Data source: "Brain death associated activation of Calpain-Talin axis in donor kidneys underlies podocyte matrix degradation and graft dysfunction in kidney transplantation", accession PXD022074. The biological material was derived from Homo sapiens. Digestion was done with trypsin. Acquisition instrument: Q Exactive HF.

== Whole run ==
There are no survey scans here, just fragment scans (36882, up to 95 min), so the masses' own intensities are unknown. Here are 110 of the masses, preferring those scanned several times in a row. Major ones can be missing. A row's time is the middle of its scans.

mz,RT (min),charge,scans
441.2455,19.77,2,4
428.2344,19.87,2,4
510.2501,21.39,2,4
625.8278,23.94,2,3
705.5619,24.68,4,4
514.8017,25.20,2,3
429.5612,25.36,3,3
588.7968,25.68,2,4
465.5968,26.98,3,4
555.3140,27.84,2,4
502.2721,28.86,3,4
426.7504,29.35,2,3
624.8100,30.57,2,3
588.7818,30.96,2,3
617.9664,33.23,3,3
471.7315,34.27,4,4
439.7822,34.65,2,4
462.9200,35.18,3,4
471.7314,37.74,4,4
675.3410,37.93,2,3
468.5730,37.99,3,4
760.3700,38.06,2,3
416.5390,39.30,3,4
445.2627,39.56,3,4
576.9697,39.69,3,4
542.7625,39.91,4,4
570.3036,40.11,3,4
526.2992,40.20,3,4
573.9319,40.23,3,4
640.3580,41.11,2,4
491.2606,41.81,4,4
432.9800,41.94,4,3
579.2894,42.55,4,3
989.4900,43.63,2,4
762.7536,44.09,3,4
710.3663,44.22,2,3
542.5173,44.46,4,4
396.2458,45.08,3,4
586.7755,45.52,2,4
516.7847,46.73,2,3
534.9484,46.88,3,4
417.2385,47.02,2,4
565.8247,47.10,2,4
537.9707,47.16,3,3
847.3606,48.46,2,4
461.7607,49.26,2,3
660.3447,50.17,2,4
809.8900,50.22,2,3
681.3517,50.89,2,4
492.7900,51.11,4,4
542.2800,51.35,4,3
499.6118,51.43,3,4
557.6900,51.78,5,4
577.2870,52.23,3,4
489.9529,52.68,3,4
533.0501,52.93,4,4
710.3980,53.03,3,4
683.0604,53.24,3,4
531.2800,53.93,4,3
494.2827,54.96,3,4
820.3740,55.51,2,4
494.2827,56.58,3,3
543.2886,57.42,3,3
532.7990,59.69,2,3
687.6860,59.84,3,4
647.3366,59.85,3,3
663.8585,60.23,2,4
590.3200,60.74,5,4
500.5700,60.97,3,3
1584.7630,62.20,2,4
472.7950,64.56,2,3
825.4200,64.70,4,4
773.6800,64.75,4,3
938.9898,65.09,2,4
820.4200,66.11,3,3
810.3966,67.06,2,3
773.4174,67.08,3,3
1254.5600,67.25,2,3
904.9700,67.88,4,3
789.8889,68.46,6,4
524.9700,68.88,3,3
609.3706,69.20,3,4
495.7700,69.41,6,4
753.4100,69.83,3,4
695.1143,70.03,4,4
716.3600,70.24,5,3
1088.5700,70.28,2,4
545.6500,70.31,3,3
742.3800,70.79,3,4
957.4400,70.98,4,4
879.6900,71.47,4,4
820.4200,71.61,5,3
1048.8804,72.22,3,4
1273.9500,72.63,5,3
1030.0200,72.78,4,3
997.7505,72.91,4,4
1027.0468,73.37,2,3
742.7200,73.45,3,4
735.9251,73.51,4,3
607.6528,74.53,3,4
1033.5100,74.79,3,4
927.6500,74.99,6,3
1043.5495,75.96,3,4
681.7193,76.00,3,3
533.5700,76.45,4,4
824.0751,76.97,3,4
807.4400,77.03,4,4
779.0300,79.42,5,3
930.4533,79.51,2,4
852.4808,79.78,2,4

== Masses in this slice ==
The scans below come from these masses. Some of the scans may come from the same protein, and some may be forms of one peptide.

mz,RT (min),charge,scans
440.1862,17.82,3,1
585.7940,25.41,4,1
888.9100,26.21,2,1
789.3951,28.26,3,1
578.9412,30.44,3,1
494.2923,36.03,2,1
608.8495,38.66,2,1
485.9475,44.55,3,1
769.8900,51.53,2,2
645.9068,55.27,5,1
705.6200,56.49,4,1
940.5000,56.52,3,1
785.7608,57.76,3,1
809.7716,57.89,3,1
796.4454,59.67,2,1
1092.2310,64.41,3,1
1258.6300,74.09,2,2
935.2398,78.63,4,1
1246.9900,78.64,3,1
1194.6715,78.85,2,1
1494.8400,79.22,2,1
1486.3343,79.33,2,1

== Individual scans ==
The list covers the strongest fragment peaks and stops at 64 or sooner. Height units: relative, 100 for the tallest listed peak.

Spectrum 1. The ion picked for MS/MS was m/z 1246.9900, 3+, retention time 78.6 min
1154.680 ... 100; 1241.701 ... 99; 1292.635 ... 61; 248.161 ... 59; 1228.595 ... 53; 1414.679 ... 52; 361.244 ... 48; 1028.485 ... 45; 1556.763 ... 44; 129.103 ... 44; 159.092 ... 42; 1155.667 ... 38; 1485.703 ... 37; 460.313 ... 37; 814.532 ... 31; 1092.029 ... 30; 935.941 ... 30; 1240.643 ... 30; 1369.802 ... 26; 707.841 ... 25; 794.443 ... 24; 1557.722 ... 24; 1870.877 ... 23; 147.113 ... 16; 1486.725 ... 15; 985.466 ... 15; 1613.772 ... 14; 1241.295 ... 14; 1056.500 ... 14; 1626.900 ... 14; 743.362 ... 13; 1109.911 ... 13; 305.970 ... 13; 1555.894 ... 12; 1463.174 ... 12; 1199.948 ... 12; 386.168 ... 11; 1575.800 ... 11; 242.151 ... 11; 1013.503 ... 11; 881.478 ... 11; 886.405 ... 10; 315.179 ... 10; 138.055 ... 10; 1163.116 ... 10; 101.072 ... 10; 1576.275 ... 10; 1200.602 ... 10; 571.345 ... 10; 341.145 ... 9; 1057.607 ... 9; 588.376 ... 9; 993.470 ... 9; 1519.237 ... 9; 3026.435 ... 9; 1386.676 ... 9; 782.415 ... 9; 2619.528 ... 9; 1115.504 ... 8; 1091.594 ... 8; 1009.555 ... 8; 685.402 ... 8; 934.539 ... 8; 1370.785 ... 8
Peak assignments: 147.113 is y1 +K | 248.161 is y2 +T | 361.244 is y3 +L | 460.313 is y4 +V | 588.376 is y5 +Q | 814.532 is y7 +LL | 1057.607 is y10 +GAD | 1154.680 is y11 +P | 1241.701 is y12 +S | 1369.802 is y13 +K | 685.402 is y13++ | 1555.894 is y14 +W | 1626.900 is y15 +A | 934.539 is y17++ +LQ | 1091.594 is y20++ +GQE | 1028.485 is b10 | 1115.504 is b11 +S | 1228.595 is b12 +L | 1414.679 is b13 +W | 707.841 is b13++ | 1485.703 is b14 +A | 743.362 is b14++ | 1556.763 is b15 +A | 1613.772 is b16 +G | 1870.877 is b18 +QE | 935.941 is b18++ | 1056.500 is b20++ +LQ | 1092.029 is b21++ +A | 1292.635 is b24++ +WKS | 1519.237 is b29++ | 1575.800 is b30++ +L | 129.103 is y1-H2O | 571.345 is y5-NH3 | 1200.602 is a12 | 1386.676 is a13 | 1240.643 is precursor-H2O+++ | 242.151 is int. LQ | 315.179 is int. WK | 341.145 is int. APGD | 386.168 is int. AGQE | 101.072 is imm Q | 159.092 is imm W
Candidates:
- AAPGDRTMLDSLWAAGQELQAWKSPGADLLQVLTK with an M+1 precursor (very strong)
Source protein: Triokinase/FMN cyclase (TKFC, Q3LXA3)

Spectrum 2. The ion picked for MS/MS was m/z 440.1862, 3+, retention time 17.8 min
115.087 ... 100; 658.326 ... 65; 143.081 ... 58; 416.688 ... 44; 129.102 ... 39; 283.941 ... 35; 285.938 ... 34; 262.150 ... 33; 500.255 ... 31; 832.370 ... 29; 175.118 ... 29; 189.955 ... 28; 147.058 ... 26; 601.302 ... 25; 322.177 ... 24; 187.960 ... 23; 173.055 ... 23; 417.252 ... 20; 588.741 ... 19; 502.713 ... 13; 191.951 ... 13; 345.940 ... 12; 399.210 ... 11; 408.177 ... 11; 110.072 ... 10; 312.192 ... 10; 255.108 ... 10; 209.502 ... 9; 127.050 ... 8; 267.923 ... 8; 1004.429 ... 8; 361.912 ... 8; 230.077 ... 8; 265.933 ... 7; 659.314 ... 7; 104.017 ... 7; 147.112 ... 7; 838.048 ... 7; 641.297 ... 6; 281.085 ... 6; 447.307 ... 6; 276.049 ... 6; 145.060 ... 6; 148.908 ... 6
Peak assignments: 175.118 is y1 +R | 262.150 is y2 +S | 399.210 is y3 +H | 500.255 is y4 +T | 601.302 is y5 +T | 658.326 is y6 +G | 832.370 is y7 +C(pam) | 416.688 is y7++ | 1004.429 is y9 +GD | 502.713 is y9++ | 588.741 is y11++ +GD | 143.081 is b2 +AA | 641.297 is y6-NH3 | 408.177 is y7-NH3++ | 115.087 is a2 | 145.060 is int. GD-CO | 173.055 is int. GD | 230.077 is int. GDG | 110.072 is imm H
Candidates:
- AAGDGDC(pam)GTTHSR (strong)
Source protein: Triokinase/FMN cyclase (TKFC, Q3LXA3)

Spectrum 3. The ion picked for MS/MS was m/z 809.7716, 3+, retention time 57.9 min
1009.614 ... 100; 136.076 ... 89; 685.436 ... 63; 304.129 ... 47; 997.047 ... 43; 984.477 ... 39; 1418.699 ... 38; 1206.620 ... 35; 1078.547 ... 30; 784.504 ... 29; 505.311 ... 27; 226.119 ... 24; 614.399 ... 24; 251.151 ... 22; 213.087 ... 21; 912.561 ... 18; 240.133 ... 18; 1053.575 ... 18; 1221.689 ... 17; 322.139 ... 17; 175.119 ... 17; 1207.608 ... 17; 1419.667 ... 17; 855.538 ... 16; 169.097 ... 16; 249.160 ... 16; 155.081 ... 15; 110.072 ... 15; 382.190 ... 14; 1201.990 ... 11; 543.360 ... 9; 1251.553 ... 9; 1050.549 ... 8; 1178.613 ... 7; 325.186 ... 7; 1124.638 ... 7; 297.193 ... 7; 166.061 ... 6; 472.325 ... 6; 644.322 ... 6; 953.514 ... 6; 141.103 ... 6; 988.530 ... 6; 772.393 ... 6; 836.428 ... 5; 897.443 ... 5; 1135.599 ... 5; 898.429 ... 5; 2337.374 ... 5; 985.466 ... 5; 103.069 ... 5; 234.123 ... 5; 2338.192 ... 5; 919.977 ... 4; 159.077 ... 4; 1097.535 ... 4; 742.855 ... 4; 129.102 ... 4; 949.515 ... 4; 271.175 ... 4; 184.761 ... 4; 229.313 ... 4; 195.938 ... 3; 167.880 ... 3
Peak assignments: 175.119 is y1 +R | 472.325 is y4 +AIL | 543.360 is y5 +A | 614.399 is y6 +A | 685.436 is y7 +A | 784.504 is y8 +V | 855.538 is y9 +A | 912.561 is y10 +G | 1009.614 is y11 +P | 505.311 is y11++ | 1124.638 is y12 +D | 1221.689 is y13 +P | 953.514 is y19++ | 997.047 is y20++ +S | 1053.575 is y21++ +I | 1178.613 is y23++ +SY | 159.077 is b2 +AS | 322.139 is b3 +Y | 836.428 is b8 | 949.515 is b9 +L | 1078.547 is b10 +E | 1206.620 is b11 +Q | 1418.699 is b13 +PD | 271.175 is y2-NH3 | 988.530 is y20-NH3++ | 304.129 is b3-H2O | 155.081 is int. PG | 213.087 is int. PD | 226.119 is int. QP | 325.186 is int. PGAV | 136.076 is imm Y
Candidates:
- ASYISSARLEQPDPGAVAAAAILR (very strong)
Source protein: Triokinase/FMN cyclase (TKFC, Q3LXA3)

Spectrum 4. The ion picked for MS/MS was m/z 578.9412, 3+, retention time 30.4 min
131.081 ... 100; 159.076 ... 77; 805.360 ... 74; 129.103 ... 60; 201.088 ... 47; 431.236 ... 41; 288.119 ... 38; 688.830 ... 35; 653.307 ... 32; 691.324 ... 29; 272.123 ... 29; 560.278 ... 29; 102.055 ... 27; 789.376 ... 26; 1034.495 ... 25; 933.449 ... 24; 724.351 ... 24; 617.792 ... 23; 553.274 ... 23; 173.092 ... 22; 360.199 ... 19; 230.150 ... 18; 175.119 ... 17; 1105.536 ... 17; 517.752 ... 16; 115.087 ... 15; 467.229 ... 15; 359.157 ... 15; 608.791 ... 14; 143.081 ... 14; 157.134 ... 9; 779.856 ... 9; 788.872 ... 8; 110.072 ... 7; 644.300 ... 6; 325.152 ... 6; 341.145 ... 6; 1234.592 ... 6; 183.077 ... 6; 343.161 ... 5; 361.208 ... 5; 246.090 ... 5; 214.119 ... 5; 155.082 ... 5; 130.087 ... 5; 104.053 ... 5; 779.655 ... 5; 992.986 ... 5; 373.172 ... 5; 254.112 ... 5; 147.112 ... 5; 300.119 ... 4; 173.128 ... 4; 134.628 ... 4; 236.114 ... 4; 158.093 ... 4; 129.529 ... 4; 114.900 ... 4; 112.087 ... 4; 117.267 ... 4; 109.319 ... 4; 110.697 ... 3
Peak assignments: 175.119 is y1 +R | 360.199 is y4 +GAG | 431.236 is y5 +A | 560.278 is y6 +E | 691.324 is y7 +M | 805.360 is y8 +N | 933.449 is y9 +K | 467.229 is y9++ | 1034.495 is y10 +T | 517.752 is y10++ | 1105.536 is y11 +A | 553.274 is y11++ | 1234.592 is y12 +E | 617.792 is y12++ | 653.307 is y13++ +A | 688.830 is y14++ +A | 724.351 is y15++ +A | 788.872 is y16++ +E | 159.076 is b2 +SA | 288.119 is b3 +E | 359.157 is b4 +A | 158.093 is y1-NH3 | 608.791 is y12-H2O++ | 644.300 is y13-H2O++ | 779.856 is y16-H2O++ | 341.145 is b4-H2O | 131.081 is a2 | 115.087 is int. AA-CO | 143.081 is int. AA | 155.082 is int. AT-H2O | 173.092 is int. AT | 183.077 is int. AE-H2O | 201.088 is int. AE | 214.119 is int. AAA | 230.150 is int. TK | 246.090 is int. NM | 254.112 is int. AEA-H2O | 272.123 is int. AEA | 343.161 is int. AEAA | 373.172 is int. AEAT | 102.055 is imm E | 104.053 is imm M | 112.087 is imm R-NH3
Candidates:
- SAEAAAEATKNMEAGAGR (very strong)
Source protein: Triokinase/FMN cyclase (TKFC, Q3LXA3)

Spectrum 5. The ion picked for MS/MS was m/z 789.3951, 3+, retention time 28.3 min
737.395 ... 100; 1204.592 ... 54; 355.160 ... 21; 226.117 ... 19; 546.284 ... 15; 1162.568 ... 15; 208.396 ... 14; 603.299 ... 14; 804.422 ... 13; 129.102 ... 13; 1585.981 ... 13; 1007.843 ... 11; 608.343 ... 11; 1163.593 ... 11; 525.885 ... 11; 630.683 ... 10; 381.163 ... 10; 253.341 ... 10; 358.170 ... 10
Peak assignments: 804.422 is y9 | 1204.592 is y13 | 608.343 is b6 | 737.395 is b7 +E | 546.284 is b10++ +PQE | 1162.568 is b11 +A | 226.117 is int. PQ | 355.160 is int. EPQ
Candidates:
- (+26)-SRVAPAEPQEAPDSTAAGGSASKR (very weak)
Source protein: Triokinase/FMN cyclase (TKFC, Q3LXA3), if the peptide is right

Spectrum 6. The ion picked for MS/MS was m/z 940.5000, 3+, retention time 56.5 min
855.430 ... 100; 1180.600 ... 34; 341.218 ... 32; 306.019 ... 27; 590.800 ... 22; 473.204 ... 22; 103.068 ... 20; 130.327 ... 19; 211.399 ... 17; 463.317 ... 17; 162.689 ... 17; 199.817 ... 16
Peak assignments: 855.430 is b8 | 1180.600 is b11 +PVE | 590.800 is b11++ | 473.204 is int. PVEM(ox)
Candidates:
- EQARAEGIPVEM(ox)VVIGDDSAFTVLKK with an M+1 precursor (weak)
Source protein: Triokinase/FMN cyclase (TKFC, Q3LXA3), if the peptide is right

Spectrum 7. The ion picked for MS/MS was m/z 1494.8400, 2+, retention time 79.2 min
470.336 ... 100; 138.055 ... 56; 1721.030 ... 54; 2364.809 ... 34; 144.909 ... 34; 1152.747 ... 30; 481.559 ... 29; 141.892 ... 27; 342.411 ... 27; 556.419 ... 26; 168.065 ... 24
Peak assignments: 470.336 is y4 | 1152.747 is y10 | 1721.030 is y16
Candidates:
- ALVGTFM(ox)SALEMPGISLTLLLVDEPLLK with an M+1 precursor (very weak)
- ALVGTFMSALEM(ox)PGISLTLLLVDEPLLK with an M+1 precursor (very weak)
The doubt is over which residue is modified.
Source protein: Triokinase/FMN cyclase (TKFC, Q3LXA3), if the peptide is right

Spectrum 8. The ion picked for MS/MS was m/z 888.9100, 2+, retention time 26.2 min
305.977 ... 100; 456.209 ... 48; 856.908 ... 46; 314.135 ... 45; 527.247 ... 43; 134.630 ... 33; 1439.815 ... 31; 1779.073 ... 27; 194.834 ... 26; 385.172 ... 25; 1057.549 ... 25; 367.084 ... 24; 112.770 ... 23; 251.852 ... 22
Peak assignments: 314.135 is b3 +(+26)-SAE | 385.172 is b4 +A | 456.209 is b5 +A | 527.247 is b6 +A | 856.908 is precursor-CH4SO++
Candidates:
- (+26)-SAEAAAEATKNM(ox)EAGAGR (weak)
Source protein: Triokinase/FMN cyclase (TKFC, Q3LXA3), if the peptide is right

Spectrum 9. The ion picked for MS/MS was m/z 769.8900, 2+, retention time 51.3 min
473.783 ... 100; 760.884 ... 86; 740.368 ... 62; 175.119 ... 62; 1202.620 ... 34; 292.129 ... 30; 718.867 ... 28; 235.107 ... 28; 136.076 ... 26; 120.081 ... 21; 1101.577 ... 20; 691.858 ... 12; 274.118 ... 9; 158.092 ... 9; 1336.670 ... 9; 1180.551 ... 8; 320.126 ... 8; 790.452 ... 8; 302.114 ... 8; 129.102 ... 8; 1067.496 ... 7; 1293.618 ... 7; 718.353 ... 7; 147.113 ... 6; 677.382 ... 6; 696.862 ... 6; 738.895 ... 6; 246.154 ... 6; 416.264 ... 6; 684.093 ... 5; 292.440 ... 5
Peak assignments: 175.119 is y1 +R | 246.154 is y2 +A | 416.264 is y4 +GL | 677.382 is y6 +NF | 790.452 is y7 +L | 473.783 is y8++ +R | 691.858 is y12++ | 320.126 is b2 +(ac)-NY | 1180.551 is b10 | 1293.618 is b11 +L | 158.092 is y1-NH3 | 1101.577 is y10-NH3 | 1202.620 is y11-NH3 | 302.114 is b2-H2O | 292.129 is a2 | 760.884 is precursor-H2O++ | 120.081 is imm F | 136.076 is imm Y
Candidates:
- (ac)-NYTGDRLNFGLAR (strong)
Source protein: Triokinase/FMN cyclase (TKFC, Q3LXA3)

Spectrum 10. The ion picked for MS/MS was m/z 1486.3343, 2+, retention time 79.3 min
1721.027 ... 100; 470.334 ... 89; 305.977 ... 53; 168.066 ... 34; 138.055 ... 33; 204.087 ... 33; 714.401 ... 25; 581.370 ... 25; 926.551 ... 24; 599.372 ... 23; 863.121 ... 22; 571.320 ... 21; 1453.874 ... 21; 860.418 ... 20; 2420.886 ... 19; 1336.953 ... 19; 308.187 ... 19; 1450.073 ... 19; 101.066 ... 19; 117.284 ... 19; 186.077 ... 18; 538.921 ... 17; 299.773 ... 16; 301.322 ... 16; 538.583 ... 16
Peak assignments: 470.334 is y4 | 599.372 is y5 +E | 714.401 is y6 +D | 926.551 is y8 +LV | 1453.874 is y13 | 1721.027 is y16 +PGI | 581.370 is y5-H2O | 571.320 is b6-H2O | 860.418 is b9-H2O
Candidates:
- ALVGTFMSALEMPGISLTLLLVDEPLLK (weak)
Source protein: Triokinase/FMN cyclase (TKFC, Q3LXA3), if the peptide is right

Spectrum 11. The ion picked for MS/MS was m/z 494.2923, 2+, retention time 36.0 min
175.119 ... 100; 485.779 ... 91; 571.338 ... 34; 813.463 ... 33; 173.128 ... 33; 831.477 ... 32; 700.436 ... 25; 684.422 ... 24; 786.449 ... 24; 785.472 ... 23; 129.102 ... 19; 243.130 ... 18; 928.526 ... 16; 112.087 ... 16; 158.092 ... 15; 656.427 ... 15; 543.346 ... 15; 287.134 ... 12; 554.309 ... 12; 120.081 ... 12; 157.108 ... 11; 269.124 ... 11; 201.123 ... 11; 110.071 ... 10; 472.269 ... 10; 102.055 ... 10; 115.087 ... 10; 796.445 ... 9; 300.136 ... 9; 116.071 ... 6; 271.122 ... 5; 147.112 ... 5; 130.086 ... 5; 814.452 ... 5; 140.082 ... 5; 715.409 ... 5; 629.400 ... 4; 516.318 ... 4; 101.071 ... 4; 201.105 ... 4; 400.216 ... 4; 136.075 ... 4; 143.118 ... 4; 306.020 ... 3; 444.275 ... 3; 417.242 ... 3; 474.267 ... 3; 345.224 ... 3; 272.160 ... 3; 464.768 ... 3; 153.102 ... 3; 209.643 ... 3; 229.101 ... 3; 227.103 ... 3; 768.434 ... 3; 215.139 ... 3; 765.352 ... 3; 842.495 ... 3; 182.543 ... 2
Peak assignments: 175.119 is y1 +R | 417.242 is y3 +LE | 516.318 is y4 +V | 629.400 is y5 +L | 700.436 is y6 +A | 831.477 is y7 +M | 472.269 is b4 | 571.338 is b5 +V | 684.422 is b6 +L | 813.463 is b7 +E | 157.108 is y1-H2O | 158.092 is y1-NH3 | 287.134 is y2-NH3 | 400.216 is y3-NH3 | 814.452 is y7-NH3 | 271.122 is b2-NH3 | 554.309 is b5-NH3 | 796.445 is b7-NH3 | 444.275 is a4 | 543.346 is a5 | 656.427 is a6 | 785.472 is a7 | 485.779 is precursor-NH3++ | 102.055 is imm E | 112.087 is imm R-NH3
Candidates:
- RMALVLER (very strong)
Source protein: Triokinase/FMN cyclase (TKFC, Q3LXA3)

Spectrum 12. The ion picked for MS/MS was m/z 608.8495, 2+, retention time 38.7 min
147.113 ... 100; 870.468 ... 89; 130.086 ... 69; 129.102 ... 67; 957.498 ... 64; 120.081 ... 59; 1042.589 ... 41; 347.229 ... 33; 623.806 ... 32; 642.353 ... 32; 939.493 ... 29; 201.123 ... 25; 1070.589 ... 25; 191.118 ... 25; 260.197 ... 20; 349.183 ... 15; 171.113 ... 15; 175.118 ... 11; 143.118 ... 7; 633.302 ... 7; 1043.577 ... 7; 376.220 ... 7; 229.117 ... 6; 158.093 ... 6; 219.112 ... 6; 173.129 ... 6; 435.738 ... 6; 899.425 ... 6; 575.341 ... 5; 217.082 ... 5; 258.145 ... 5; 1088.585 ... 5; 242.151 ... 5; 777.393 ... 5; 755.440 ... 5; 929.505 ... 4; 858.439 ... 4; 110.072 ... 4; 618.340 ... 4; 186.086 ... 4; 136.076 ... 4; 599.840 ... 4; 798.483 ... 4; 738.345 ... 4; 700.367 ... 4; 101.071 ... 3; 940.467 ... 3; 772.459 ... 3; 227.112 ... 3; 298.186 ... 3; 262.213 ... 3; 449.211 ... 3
Peak assignments: 147.113 is y1 +K | 260.197 is y2 +L | 347.229 is y3 +S | 575.341 is y5 +LD | 777.393 is y7 +SD | 171.113 is b2 +VA | 642.353 is b6 | 755.440 is b7 +L | 870.468 is b8 +D | 435.738 is b8++ | 957.498 is b9 +S | 1070.589 is b10 +L | 129.102 is y1-H2O | 130.086 is y1-NH3 | 939.493 is b9-H2O | 940.467 is b9-NH3 | 143.118 is a2 | 929.505 is a9 | 1042.589 is a10 | 599.840 is precursor-H2O++ | 173.129 is int. SL-CO | 201.123 is int. SL | 229.117 is int. DL
Candidates:
- VALRSDLDSLK (very strong)
Source protein: Triokinase/FMN cyclase (TKFC, Q3LXA3)

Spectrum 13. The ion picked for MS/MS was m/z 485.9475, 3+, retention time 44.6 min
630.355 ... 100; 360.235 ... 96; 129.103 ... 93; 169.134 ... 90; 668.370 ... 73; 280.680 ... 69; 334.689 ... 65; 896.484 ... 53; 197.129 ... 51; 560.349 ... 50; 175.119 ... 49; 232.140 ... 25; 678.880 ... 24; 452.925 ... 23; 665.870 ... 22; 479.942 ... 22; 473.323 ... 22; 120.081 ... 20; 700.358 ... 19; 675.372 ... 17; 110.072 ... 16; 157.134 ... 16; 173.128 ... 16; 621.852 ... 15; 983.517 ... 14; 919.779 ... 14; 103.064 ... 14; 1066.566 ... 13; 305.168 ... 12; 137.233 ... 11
Peak assignments: 175.119 is y1 +R | 232.140 is y2 +G | 360.235 is y3 +K | 473.323 is y4 +L | 560.349 is y5 +S | 280.680 is y5++ | 675.372 is y6 +D | 630.355 is y11++ | 665.870 is y12++ +A | 197.129 is b2 +(+26)-VA | 668.370 is b6 | 334.689 is b6++ | 896.484 is b8 +LD | 983.517 is b9 +S | 621.852 is y11-NH3++ | 169.134 is a2 | 479.942 is precursor-H2O+++
Candidates:
- (+26)-VALRSDLDSLKGR (moderate)
Source protein: Triokinase/FMN cyclase (TKFC, Q3LXA3), if the peptide is right

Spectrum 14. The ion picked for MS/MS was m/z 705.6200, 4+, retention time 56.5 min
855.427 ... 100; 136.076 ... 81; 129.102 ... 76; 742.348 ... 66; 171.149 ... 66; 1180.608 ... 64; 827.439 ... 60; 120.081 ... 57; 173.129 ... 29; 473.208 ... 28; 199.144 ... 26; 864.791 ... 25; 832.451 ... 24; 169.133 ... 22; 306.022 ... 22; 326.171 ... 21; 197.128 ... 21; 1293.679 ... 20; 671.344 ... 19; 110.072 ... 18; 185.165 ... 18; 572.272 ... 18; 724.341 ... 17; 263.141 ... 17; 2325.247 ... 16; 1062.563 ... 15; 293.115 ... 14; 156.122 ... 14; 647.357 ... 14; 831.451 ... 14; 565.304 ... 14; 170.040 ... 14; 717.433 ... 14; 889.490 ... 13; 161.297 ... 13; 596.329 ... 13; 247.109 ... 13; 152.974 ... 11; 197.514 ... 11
Peak assignments: 1293.679 is y12 | 647.357 is y12++ | 742.348 is b7 | 855.427 is b8 +I | 1180.608 is b11 +PVE | 129.102 is y1-H2O | 724.341 is b7-H2O | 827.439 is a8 | 326.171 is int. PVE | 473.208 is int. PVEM(ox) | 572.272 is int. PVEM(ox)V | 671.344 is int. PVEM(ox)VV | 120.081 is imm F
Candidates:
- EQARAEGIPVEM(ox)VVIGDDSAFTVLKK with an M+1 precursor (weak)
Source protein: Triokinase/FMN cyclase (TKFC, Q3LXA3), if the peptide is right

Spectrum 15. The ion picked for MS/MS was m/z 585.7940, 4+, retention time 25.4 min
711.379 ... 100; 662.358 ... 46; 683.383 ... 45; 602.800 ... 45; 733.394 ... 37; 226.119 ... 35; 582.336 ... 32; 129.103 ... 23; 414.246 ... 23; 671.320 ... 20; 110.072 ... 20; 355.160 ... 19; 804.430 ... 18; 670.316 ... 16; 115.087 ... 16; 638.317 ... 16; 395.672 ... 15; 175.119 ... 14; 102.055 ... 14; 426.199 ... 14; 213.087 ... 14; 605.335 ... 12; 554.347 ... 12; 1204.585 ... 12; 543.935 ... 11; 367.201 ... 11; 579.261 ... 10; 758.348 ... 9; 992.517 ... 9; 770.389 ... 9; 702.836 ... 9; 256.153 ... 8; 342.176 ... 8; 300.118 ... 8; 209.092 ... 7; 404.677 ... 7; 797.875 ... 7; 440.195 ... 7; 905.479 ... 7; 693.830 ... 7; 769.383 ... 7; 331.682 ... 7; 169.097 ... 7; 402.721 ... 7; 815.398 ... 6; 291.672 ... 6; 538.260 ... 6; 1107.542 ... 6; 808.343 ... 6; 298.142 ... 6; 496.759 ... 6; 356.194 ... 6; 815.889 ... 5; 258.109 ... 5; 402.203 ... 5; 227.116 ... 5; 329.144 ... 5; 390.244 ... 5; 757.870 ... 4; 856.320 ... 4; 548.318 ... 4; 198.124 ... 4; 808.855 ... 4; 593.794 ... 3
Peak assignments: 175.119 is y1 +R | 390.244 is y3 +SK | 548.318 is y5 +SA | 605.335 is y6 +G | 662.358 is y7 +G | 331.682 is y7++ | 733.394 is y8 +A | 367.201 is y8++ | 804.430 is y9 +A | 402.721 is y9++ | 905.479 is y10 +T | 992.517 is y11 +S | 496.759 is y11++ | 1107.542 is y12 +D | 1204.585 is y13 +P | 602.800 is y13++ | 402.203 is y13+++ | 638.317 is y14++ +A | 702.836 is y15++ +E | 815.398 is y17++ +PQ | 543.935 is y17+++ | 414.246 is b4 | 256.153 is b5++ +P | 582.336 is b6 +A | 291.672 is b6++ | 711.379 is b7 +E | 356.194 is b7++ | 593.794 is y13-H2O++ | 693.830 is y15-H2O++ | 757.870 is y16-H2O++ | 758.348 is y16-NH3++ | 227.116 is b2-NH3 | 683.383 is a7 | 169.097 is int. AP | 198.124 is int. PQ-CO | 213.087 is int. PD | 226.119 is int. PQ | 258.109 is int. QE | 298.142 is int. PAE | 300.118 is int. PDS | 329.144 is int. QEA | 355.160 is int. EPQ | 426.199 is int. AEPQ | 102.055 is imm E
Candidates:
- SRVAPAEPQEAPDSTAAGGSASKR (very strong)
Source protein: Triokinase/FMN cyclase (TKFC, Q3LXA3)

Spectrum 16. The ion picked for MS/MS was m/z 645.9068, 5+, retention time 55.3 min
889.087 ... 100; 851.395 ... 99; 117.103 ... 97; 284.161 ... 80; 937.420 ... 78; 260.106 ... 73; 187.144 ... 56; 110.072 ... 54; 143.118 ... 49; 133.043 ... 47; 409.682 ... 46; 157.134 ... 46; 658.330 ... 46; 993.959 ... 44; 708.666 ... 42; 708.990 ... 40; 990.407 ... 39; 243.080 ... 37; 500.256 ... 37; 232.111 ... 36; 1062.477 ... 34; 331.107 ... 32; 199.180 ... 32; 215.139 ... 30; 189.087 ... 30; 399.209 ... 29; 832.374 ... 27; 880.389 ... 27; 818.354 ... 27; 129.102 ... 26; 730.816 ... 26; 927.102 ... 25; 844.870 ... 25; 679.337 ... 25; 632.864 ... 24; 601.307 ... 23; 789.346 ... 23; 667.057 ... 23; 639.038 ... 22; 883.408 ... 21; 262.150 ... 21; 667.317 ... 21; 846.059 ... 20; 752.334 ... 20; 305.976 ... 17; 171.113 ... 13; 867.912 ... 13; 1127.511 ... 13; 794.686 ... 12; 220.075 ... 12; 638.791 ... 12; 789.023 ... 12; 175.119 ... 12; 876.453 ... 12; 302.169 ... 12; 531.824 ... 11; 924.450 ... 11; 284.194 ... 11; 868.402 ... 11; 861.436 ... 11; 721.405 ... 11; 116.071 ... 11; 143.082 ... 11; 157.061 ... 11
Against scan 2, this peptide measures about 1906.96 Da heavier. The peaks in common include scan 2's y1, y2, y3, y4, y5 and y6.
Peak assignments: 175.119 is y1 +R | 262.150 is y2 +S | 399.209 is y3 +H | 500.256 is y4 +T | 601.307 is y5 +T | 658.330 is y6 +G | 818.354 is y7 +C(cam) | 409.682 is y7++ | 990.407 is y9 +GD | 730.816 is y14++ | 844.870 is y16++ +LD | 880.389 is y17++ +A | 937.420 is y18++ +N | 993.959 is y19++ +L | 1062.477 is y20++ +H | 708.666 is y20+++ | 794.686 is y22+++ +EE | 832.374 is y23+++ +L | 851.395 is y24+++ +G | 889.087 is y25+++ +L | 260.106 is b2 +VC(cam) | 232.111 is a2 | 143.082 is int. AA | 143.118 is int. LG-CO | 171.113 is int. LG | 187.144 is int. TL-CO | 189.087 is int. ST | 215.139 is int. TL | 284.161 is int. STL-H2O | 284.194 is int. LLG | 302.169 is int. STL | 110.072 is imm H | 133.043 is imm C(cam)
Candidates:
- VC(cam)STLLGLEEHLNALDRAAGDGDC(cam)GTTHSR (very strong)
Source protein: Triokinase/FMN cyclase (TKFC, Q3LXA3)

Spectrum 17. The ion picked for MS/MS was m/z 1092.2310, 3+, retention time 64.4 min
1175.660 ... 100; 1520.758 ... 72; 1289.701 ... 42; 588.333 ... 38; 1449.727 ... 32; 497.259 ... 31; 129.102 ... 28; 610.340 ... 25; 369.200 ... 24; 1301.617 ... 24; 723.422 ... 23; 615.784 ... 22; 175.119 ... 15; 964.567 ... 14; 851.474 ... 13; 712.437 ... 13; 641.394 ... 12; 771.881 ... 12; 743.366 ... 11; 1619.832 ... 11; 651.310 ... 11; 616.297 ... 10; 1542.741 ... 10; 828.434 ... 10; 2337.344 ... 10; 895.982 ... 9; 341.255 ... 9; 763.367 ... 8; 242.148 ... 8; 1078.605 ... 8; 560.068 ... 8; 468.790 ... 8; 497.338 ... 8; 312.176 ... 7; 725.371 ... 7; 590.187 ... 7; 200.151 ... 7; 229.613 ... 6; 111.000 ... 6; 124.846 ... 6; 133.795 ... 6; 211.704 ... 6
Peak assignments: 175.119 is y1 +R | 312.176 is y2 +H | 369.200 is y3 +G | 497.259 is y4 +Q | 610.340 is y5 +L | 723.422 is y6 +L | 851.474 is y7 +Q | 964.567 is y8 +L | 1078.605 is y9 +N | 1175.660 is y10 +P | 588.333 is y10++ | 1289.701 is y11 +N | 1449.727 is y12 +C(cam) | 725.371 is y12++ | 1520.758 is y13 +A | 1619.832 is y14 +V | 341.255 is b3 +KLV | 641.394 is b6 +NSV | 712.437 is b7 +A | 615.784 is b12++ | 1301.617 is b13 +A | 651.310 is b13++ | 743.366 is b15++ +LA | 1542.741 is b16 +G | 771.881 is b16++ | 828.434 is b17++ +L | 763.367 is b16-NH3++ | 242.148 is int. LQ
Candidates:
- KLVNSVAGC(cam)ADDALAGLVAC(cam)NPNLQLLQGHR (very strong)
Source protein: Triokinase/FMN cyclase (TKFC, Q3LXA3)

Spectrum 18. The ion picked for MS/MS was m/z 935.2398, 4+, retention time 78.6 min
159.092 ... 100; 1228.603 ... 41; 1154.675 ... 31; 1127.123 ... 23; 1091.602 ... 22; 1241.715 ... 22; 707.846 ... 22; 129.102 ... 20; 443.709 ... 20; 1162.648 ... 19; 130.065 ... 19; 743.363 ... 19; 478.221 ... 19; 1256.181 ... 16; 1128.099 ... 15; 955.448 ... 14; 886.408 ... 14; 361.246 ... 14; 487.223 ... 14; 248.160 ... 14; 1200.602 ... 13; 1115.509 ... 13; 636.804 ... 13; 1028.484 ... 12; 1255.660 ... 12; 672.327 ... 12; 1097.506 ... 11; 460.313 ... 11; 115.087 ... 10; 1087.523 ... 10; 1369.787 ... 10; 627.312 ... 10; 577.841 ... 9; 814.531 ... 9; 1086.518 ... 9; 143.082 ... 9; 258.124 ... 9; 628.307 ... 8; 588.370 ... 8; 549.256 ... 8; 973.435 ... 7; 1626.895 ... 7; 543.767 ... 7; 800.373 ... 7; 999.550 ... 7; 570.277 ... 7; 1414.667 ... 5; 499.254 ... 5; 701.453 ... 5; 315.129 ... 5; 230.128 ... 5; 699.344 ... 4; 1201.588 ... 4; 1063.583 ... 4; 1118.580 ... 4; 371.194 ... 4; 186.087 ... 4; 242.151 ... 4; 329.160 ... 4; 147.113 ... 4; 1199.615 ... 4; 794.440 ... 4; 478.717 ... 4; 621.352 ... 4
Peak assignments: 147.113 is y1 +K | 248.160 is y2 +T | 361.246 is y3 +L | 460.313 is y4 +V | 588.370 is y5 +Q | 701.453 is y6 +L | 814.531 is y7 +L | 1154.675 is y11 | 577.841 is y11++ | 1241.715 is y12 +S | 621.352 is y12++ | 1369.787 is y13 +K | 1626.895 is y15 +AW | 1091.602 is y20++ | 1127.123 is y21++ +A | 1162.648 is y22++ +A | 1255.660 is y23++ +W | 143.082 is b2 +AA | 800.373 is b8 | 1028.484 is b10 +LD | 1115.509 is b11 +S | 1228.603 is b12 +L | 1414.667 is b13 +W | 707.846 is b13++ | 743.363 is b14++ +A | 129.102 is y1-H2O | 1097.506 is b11-H2O | 549.256 is b11-H2O++ | 115.087 is a2 | 1087.523 is a11 | 1200.602 is a12 | 186.087 is int. GQ | 230.128 is int. WA-CO | 242.151 is int. LQ | 258.124 is int. WA | 315.129 is int. GQE | 329.160 is int. WAA | 371.194 is int. QEL | 499.254 is int. QELQ | 159.092 is imm W
Candidates:
- AAPGDRTMLDSLWAAGQELQAWKSPGADLLQVLTK (very strong)
Source protein: Triokinase/FMN cyclase (TKFC, Q3LXA3)

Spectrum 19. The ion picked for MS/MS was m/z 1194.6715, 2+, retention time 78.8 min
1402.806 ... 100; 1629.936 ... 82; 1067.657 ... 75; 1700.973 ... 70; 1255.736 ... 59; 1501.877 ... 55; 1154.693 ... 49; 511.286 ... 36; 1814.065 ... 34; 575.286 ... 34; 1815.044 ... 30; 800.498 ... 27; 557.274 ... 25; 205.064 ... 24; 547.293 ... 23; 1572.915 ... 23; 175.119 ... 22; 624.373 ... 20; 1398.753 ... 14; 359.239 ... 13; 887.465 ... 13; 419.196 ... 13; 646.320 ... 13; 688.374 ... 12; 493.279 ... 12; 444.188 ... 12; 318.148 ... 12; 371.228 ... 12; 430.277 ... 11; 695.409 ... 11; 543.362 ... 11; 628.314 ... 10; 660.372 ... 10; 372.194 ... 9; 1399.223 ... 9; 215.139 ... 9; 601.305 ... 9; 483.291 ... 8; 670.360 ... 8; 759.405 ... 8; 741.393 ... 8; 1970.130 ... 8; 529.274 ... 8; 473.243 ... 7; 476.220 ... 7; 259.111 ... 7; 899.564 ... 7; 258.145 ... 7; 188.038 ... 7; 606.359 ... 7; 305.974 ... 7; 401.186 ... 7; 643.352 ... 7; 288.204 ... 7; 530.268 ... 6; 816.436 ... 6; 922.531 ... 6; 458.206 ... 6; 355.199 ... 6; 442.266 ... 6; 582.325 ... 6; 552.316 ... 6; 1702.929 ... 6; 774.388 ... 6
Peak assignments: 175.119 is y1 +R | 288.204 is y2 +I | 359.239 is y3 +A | 430.277 is y4 +A | 543.362 is y5 +L | 800.498 is y8 +GSI | 899.564 is y9 +V | 1067.657 is y11 +PA | 1154.693 is y12 +S | 1255.736 is y13 +T | 1402.806 is y14 +F | 1501.877 is y15 +V | 1572.915 is y16 +A | 1629.936 is y17 +G | 1700.973 is y18 +A | 1814.065 is y19 +I | 1970.130 is y21 +GV | 205.064 is b2 +GM(ox) | 318.148 is b3 +L | 419.196 is b4 +T | 476.220 is b5 +G | 575.286 is b6 +V | 688.374 is b7 +I | 759.405 is b8 +A | 816.436 is b9 +G | 887.465 is b10 +A | 355.199 is b4-CH4SO | 401.186 is b4-H2O | 458.206 is b5-H2O | 511.286 is b6-CH4SO | 557.274 is b6-H2O | 624.373 is b7-CH4SO | 670.360 is b7-H2O | 695.409 is b8-CH4SO | 741.393 is b8-H2O | 922.531 is b11-CH4SO | 547.293 is a6 | 660.372 is a7 | 215.139 is int. LT | 258.145 is int. TGV | 371.228 is int. LTGV
Candidates:
- GM(ox)LTGVIAGAVFTSPAVGSILAAIR (very strong)
Source protein: Triokinase/FMN cyclase (TKFC, Q3LXA3)

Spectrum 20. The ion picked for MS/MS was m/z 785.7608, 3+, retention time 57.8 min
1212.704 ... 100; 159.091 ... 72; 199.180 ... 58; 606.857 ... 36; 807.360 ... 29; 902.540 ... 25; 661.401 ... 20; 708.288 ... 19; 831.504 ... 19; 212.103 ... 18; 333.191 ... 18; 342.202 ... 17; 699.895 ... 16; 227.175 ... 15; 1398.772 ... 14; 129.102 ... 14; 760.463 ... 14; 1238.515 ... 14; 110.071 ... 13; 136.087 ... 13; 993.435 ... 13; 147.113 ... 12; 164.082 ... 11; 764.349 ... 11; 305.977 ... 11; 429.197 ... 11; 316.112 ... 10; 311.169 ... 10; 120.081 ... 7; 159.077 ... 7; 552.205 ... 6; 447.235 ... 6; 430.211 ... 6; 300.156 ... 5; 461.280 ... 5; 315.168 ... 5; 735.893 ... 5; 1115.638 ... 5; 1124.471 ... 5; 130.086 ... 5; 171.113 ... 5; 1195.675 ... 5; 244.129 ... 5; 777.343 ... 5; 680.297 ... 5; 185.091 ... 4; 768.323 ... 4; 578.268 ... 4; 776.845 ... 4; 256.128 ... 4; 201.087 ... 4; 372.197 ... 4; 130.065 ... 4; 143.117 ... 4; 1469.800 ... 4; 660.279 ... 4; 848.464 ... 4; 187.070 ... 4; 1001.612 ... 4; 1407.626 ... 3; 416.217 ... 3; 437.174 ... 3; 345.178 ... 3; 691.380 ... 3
Peak assignments: 147.113 is y1 +K | 461.280 is y4 +TGR | 661.401 is y6 +SI | 760.463 is y7 +V | 831.504 is y8 +A | 902.540 is y9 +A | 1001.612 is y10 +V | 1115.638 is y11 +N | 1212.704 is y12 +P | 606.857 is y12++ | 1398.772 is y13 +W | 699.895 is y13++ | 1469.800 is y14 +A | 227.175 is b2 +LI | 342.202 is b3 +D | 129.102 is y1-H2O | 130.086 is y1-NH3 | 1195.675 is y12-NH3 | 691.380 is y13-NH3++ | 848.464 is y17-NH3++ | 199.180 is a2 | 143.117 is int. VA-CO | 159.077 is int. TG | 171.113 is int. VA | 187.070 is int. DA | 201.087 is int. AE | 212.103 is int. PN | 244.129 is int. TAA | 300.156 is int. IDA | 311.169 is int. PNV | 315.168 is int. TAAA | 316.112 is int. DAE | 345.178 is int. TTAA | 429.197 is int. IDAE | 159.091 is imm W
Candidates:
- LIDAETTAAAWPNVAAVSITGRK (very strong)
Source protein: Triokinase/FMN cyclase (TKFC, Q3LXA3)

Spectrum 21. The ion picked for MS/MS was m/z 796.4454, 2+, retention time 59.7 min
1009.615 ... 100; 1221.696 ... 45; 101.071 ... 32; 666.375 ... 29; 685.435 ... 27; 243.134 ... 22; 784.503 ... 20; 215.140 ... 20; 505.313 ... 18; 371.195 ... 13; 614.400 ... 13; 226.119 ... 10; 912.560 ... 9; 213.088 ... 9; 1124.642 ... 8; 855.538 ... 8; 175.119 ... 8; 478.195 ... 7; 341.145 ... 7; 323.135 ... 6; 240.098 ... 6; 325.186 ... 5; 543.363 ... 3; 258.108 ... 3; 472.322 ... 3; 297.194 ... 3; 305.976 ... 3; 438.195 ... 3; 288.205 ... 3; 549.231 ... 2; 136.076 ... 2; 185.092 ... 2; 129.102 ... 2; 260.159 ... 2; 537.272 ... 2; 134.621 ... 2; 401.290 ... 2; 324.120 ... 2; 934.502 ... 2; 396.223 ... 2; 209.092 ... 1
Compared with scan 3, the neutral mass is about 835.42 Da lighter. Recurring here: that scan's y7, y8, y9, y10, y11, y11++, y12 and y13. Shifted by that mass: scan 3's b10 to 243.134 (b2 here), b11 to 371.195 (b3 here).
Peak assignments: 175.119 is y1 +R | 288.205 is y2 +L | 401.290 is y3 +I | 472.322 is y4 +A | 543.363 is y5 +A | 614.400 is y6 +A | 685.435 is y7 +A | 784.503 is y8 +V | 855.538 is y9 +A | 912.560 is y10 +G | 1009.615 is y11 +P | 505.313 is y11++ | 1124.642 is y12 +D | 1221.696 is y13 +P | 243.134 is b2 +LE | 371.195 is b3 +Q | 666.375 is y14-H2O++ | 215.140 is a2 | 185.092 is int. PD-CO | 213.088 is int. PD | 226.119 is int. QP | 240.098 is int. EQ-H2O | 258.108 is int. EQ | 325.186 is int. PGAV | 341.145 is int. QPD | 396.223 is int. PGAVA | 101.071 is imm Q
Candidates:
- LEQPDPGAVAAAAILR (very strong)
Source protein: Triokinase/FMN cyclase (TKFC, Q3LXA3)

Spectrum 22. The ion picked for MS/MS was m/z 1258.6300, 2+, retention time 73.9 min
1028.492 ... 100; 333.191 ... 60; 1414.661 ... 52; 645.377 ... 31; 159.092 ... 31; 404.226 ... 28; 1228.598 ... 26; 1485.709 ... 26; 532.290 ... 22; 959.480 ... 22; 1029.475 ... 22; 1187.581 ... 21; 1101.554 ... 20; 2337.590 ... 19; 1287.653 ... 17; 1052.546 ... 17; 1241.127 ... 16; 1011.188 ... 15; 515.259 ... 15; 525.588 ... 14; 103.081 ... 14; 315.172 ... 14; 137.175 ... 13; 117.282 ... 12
Peak assignments: 333.191 is y2 +WK | 404.226 is y3 +A | 532.290 is y4 +Q | 645.377 is y5 +L | 959.480 is y8 +GQE | 1101.554 is y10 +AA | 1287.653 is y11 +W | 1052.546 is y18++ | 1028.492 is b10 | 1228.598 is b12 +SL | 1414.661 is b13 +W | 1485.709 is b14 +A | 515.259 is y4-NH3 | 159.092 is imm W
Candidates:
- AAPGDRTMLDSLWAAGQELQAWK with an M+1 precursor (strong)
Source protein: Triokinase/FMN cyclase (TKFC, Q3LXA3)

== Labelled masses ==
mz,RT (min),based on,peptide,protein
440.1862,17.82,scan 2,AAGDGDC(pam)GTTHSR,TKFC
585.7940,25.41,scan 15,SRVAPAEPQEAPDSTAAGGSASKR,TKFC
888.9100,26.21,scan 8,(+26)-SAEAAAEATKNM(ox)EAGAGR (only a guess),"TKFC, if the peptide is right"
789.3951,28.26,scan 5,(+26)-SRVAPAEPQEAPDSTAAGGSASKR (only a guess),"TKFC, if the peptide is right"
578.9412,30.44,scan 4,SAEAAAEATKNMEAGAGR,TKFC
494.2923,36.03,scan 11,RMALVLER,TKFC
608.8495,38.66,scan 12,VALRSDLDSLK,TKFC
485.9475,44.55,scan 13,(+26)-VALRSDLDSLKGR (uncertain),"TKFC, if the peptide is right"
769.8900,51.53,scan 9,(ac)-NYTGDRLNFGLAR,TKFC
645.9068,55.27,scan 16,VC(cam)STLLGLEEHLNALDRAAGDGDC(cam)GTTHSR,TKFC
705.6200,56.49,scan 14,EQARAEGIPVEM(ox)VVIGDDSAFTVLKK with an M+1 precursor (uncertain),"TKFC, if the peptide is right"
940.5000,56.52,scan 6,EQARAEGIPVEM(ox)VVIGDDSAFTVLKK with an M+1 precursor (uncertain),"TKFC, if the peptide is right"
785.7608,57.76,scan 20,LIDAETTAAAWPNVAAVSITGRK,TKFC
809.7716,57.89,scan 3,ASYISSARLEQPDPGAVAAAAILR,TKFC
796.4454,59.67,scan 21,LEQPDPGAVAAAAILR,TKFC
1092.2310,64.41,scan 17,KLVNSVAGC(cam)ADDALAGLVAC(cam)NPNLQLLQGHR,TKFC
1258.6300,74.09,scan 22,AAPGDRTMLDSLWAAGQELQAWK with an M+1 precursor,TKFC
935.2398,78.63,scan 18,AAPGDRTMLDSLWAAGQELQAWKSPGADLLQVLTK,TKFC
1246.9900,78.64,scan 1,AAPGDRTMLDSLWAAGQELQAWKSPGADLLQVLTK with an M+1 precursor,TKFC
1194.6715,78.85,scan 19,GM(ox)LTGVIAGAVFTSPAVGSILAAIR,TKFC
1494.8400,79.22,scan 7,ALVGTFM(ox)SALEMPGISLTLLLVDEPLLK with an M+1 precursor (only a guess),"TKFC, if the peptide is right"
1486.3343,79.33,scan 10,ALVGTFMSALEMPGISLTLLLVDEPLLK (uncertain),"TKFC, if the peptide is right"

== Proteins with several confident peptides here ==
- Scans 1, 2, 3, 4, 9, 11, 12, 15, 16, 17, 18, 19, 20, 21 and 22: 14 peptides of Triokinase/FMN cyclase (TKFC, Q3LXA3). These scans cover residues 5-46, 70-94, 110-122, 326-348, 350-410, 488-522 and 526-567 of its 575 residues. Scans 5, 6, 7, 8, 10, 13 and 14 may belong here too.